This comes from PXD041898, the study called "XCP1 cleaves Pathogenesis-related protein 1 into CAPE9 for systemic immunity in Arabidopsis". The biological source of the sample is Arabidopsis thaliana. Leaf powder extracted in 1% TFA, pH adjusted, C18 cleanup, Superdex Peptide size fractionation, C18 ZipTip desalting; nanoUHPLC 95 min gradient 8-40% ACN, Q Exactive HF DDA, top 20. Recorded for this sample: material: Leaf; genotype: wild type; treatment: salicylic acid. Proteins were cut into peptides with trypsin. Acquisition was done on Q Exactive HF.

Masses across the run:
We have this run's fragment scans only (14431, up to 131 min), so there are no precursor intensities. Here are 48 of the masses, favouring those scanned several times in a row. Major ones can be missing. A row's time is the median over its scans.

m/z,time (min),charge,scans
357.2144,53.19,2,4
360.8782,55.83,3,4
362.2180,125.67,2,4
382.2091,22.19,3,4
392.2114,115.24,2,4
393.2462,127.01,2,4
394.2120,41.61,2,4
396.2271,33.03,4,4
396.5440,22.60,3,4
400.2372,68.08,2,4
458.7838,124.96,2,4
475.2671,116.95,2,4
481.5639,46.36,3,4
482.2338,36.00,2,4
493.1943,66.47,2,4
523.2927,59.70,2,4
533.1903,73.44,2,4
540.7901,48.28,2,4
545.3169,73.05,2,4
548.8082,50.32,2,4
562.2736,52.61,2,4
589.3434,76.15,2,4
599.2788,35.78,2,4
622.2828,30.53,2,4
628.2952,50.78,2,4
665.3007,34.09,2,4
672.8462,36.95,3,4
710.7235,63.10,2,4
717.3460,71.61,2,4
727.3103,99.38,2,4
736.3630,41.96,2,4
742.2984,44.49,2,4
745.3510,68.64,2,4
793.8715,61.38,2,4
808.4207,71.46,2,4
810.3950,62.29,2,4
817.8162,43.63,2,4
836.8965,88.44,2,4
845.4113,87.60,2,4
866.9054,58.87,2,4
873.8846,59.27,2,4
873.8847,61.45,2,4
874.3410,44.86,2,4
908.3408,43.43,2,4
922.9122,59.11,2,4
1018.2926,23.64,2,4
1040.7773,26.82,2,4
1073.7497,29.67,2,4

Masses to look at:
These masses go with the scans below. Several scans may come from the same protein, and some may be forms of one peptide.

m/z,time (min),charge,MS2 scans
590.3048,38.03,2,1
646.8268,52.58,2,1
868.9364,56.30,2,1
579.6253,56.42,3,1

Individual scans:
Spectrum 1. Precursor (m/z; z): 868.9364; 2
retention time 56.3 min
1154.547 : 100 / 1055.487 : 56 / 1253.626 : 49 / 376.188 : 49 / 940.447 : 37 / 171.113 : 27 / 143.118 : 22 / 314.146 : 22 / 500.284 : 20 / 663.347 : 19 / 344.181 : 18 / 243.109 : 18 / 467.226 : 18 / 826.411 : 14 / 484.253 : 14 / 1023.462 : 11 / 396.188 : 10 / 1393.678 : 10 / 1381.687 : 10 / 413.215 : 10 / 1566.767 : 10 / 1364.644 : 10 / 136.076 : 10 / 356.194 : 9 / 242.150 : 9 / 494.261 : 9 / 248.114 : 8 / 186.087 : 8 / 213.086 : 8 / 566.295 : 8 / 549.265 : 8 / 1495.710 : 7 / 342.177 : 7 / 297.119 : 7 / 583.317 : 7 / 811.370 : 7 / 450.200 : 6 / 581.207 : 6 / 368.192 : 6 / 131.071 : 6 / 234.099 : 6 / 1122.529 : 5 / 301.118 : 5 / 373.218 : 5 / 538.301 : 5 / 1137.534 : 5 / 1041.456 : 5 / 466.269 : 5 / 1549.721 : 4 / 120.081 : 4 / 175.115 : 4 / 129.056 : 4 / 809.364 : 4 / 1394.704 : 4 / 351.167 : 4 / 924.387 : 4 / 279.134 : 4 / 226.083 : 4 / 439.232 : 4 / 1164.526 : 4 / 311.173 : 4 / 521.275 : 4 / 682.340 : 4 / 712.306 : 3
Peak labels: 136.076 Y immonium | 143.118 a2 | 171.113 b2 | 186.087 int(AN) | 213.086 int(PD) | 242.150 b3 | 243.109 int(NQ) | 314.146 int(ANQ) | 342.177 int(NQV) | 344.181 y3 | 356.194 b4 | 413.215 int(VANQ) | 467.226 b5-NH3 | 484.253 b5 | 500.284 y4 | 566.295 b6-NH3 | 583.317 b6 | 663.347 y5 | 682.340 y11-H2O^2 | 826.411 y6 | 940.447 y7 | 1055.487 y8 | 1137.534 y9-NH3 | 1154.547 y9 | 1253.626 y10 | 1364.644 y11-NH3 | 1381.687 y11 | 1393.678 b12 | 1495.710 y12 | 1549.721 y13-NH3 | 1566.767 y13
Proposed sequence: AVANQVVDNYYRPDL
Reliability: confident
Protein: Large ribosomal subunit protein eL28z (RPL28A, O82204)

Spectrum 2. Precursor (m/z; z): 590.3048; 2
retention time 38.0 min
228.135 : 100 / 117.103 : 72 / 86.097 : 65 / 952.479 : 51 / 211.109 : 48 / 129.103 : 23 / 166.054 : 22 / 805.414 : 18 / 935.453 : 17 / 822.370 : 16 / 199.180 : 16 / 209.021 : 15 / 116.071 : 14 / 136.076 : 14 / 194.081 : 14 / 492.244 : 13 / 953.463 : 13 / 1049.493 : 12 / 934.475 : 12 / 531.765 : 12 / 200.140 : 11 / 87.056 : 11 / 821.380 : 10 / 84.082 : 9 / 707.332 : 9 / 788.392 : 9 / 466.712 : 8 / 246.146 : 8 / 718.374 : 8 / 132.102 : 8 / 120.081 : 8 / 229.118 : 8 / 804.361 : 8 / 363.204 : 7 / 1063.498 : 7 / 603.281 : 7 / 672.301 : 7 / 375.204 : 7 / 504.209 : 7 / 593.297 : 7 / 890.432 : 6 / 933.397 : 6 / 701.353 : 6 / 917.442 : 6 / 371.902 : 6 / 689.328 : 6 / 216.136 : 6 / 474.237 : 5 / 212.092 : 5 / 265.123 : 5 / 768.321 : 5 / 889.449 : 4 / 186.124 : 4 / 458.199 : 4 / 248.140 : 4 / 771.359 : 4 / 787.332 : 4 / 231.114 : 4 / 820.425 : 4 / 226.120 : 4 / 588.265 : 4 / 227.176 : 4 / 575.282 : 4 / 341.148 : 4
Peak labels: 84.082 K-NH3 immonium | 86.097 L/I immonium | 87.056 N immonium | 120.081 F immonium | 132.102 y1 | 200.140 a2 | 211.109 b2-NH3 | 216.136 int(SK) | 228.135 b2 | 229.118 y2-NH3 | 246.146 y2 | 363.204 int(FSK) | 375.204 b3 | 492.244 int(FSKE) | 531.765 y9-H2O^2 | 718.374 y6 | 788.392 y7-NH3 | 805.414 y7 | 820.425 b7 | 917.442 b8-NH3 | 934.475 b8 | 935.453 y8-NH3 | 952.479 y8 | 1063.498 y9-NH3
Proposed sequence: VQFSKETNNL
Reliability: confident
Protein: Large ribosomal subunit protein eL28z (RPL28A, O82204)

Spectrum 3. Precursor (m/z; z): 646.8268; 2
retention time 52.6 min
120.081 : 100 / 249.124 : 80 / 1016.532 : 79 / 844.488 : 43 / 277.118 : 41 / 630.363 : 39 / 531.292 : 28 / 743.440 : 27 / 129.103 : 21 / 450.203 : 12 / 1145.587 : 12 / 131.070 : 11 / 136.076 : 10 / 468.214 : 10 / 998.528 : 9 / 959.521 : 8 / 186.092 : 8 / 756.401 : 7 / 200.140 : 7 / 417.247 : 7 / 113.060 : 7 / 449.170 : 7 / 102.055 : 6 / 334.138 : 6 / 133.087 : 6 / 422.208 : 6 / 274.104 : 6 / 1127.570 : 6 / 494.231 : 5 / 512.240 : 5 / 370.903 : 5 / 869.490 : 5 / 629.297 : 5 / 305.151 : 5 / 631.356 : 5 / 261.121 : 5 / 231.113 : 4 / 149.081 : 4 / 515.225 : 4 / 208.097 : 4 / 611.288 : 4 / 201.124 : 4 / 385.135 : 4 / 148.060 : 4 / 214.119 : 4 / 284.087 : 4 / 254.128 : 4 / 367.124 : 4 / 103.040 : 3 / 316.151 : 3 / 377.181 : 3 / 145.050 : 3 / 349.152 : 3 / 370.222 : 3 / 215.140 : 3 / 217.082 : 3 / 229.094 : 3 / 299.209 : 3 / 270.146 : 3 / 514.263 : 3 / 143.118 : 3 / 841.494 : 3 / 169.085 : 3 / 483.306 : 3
Peak labels: 102.055 E immonium | 120.081 F immonium | 148.060 y1 | 214.119 int(VN) | 215.140 int(TL) | 217.082 int(DT) | 249.124 a2 | 274.104 int(GDT) | 277.118 b2 | 334.138 b3 | 370.222 int(VNR) | 417.247 y3 | 449.170 b4 | 483.306 int(LVNR) | 514.263 y4-NH3 | 531.292 y4 | 630.363 y5 | 743.440 y6 | 844.488 y7 | 959.521 y8 | 998.528 y9-H2O | 1016.532 y9 | 1127.570 b10-H2O | 1145.587 b10
Proposed sequence: FEGDTLVNRIE
Reliability: confident
Protein: Green fluorescent protein (GFP, P42212, Aequorea victoria)

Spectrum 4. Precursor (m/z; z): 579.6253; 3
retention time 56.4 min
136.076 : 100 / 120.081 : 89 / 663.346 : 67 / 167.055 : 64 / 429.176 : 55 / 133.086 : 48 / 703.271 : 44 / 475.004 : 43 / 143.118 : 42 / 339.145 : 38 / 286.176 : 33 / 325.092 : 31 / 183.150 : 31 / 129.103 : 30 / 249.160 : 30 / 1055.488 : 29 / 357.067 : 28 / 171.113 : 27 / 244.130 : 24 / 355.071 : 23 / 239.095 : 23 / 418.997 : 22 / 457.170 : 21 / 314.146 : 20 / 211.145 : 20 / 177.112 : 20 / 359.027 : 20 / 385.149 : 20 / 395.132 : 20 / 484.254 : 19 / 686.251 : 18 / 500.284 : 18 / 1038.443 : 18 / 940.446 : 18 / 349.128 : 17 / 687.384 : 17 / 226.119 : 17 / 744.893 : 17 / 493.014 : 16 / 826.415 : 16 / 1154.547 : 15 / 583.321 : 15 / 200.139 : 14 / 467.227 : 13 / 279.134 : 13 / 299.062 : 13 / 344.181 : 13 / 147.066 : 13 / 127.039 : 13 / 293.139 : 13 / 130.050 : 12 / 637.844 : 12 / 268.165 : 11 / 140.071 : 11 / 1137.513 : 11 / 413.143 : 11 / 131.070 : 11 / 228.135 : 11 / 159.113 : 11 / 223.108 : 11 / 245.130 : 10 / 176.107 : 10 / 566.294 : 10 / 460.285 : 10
The same neutral mass as scan 1, at another charge and at about the same time. Recurring here: scan 1's b6, y3, y4, y5, y6, y7, y8 and y9.
Peak labels: 136.076 Y immonium | 143.118 a2 | 171.113 b2 | 314.146 int(ANQ) | 344.181 y3 | 467.227 b5-NH3 | 484.254 b5 | 500.284 y4 | 566.294 b6-NH3 | 583.321 b6 | 663.346 y5 | 826.415 y6 | 940.446 y7 | 1038.443 y8-NH3 | 1055.488 y8 | 1137.513 y9-NH3 | 1154.547 y9
Proposed sequence: AVANQVVDNYYRPDL
Reliability: confident
Protein: Large ribosomal subunit protein eL28z (RPL28A, O82204)

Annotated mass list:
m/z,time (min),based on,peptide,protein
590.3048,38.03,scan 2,VQFSKETNNL,RPL28A
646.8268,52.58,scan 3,FEGDTLVNRIE,GFP
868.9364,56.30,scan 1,AVANQVVDNYYRPDL,RPL28A
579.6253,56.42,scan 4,AVANQVVDNYYRPDL,RPL28A

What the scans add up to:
- Scans 1, 2 and 4: 2 peptides of Large ribosomal subunit protein eL28z (RPL28A, O82204). These scans cover residues 31-40 and 100-114 of its 143 residues.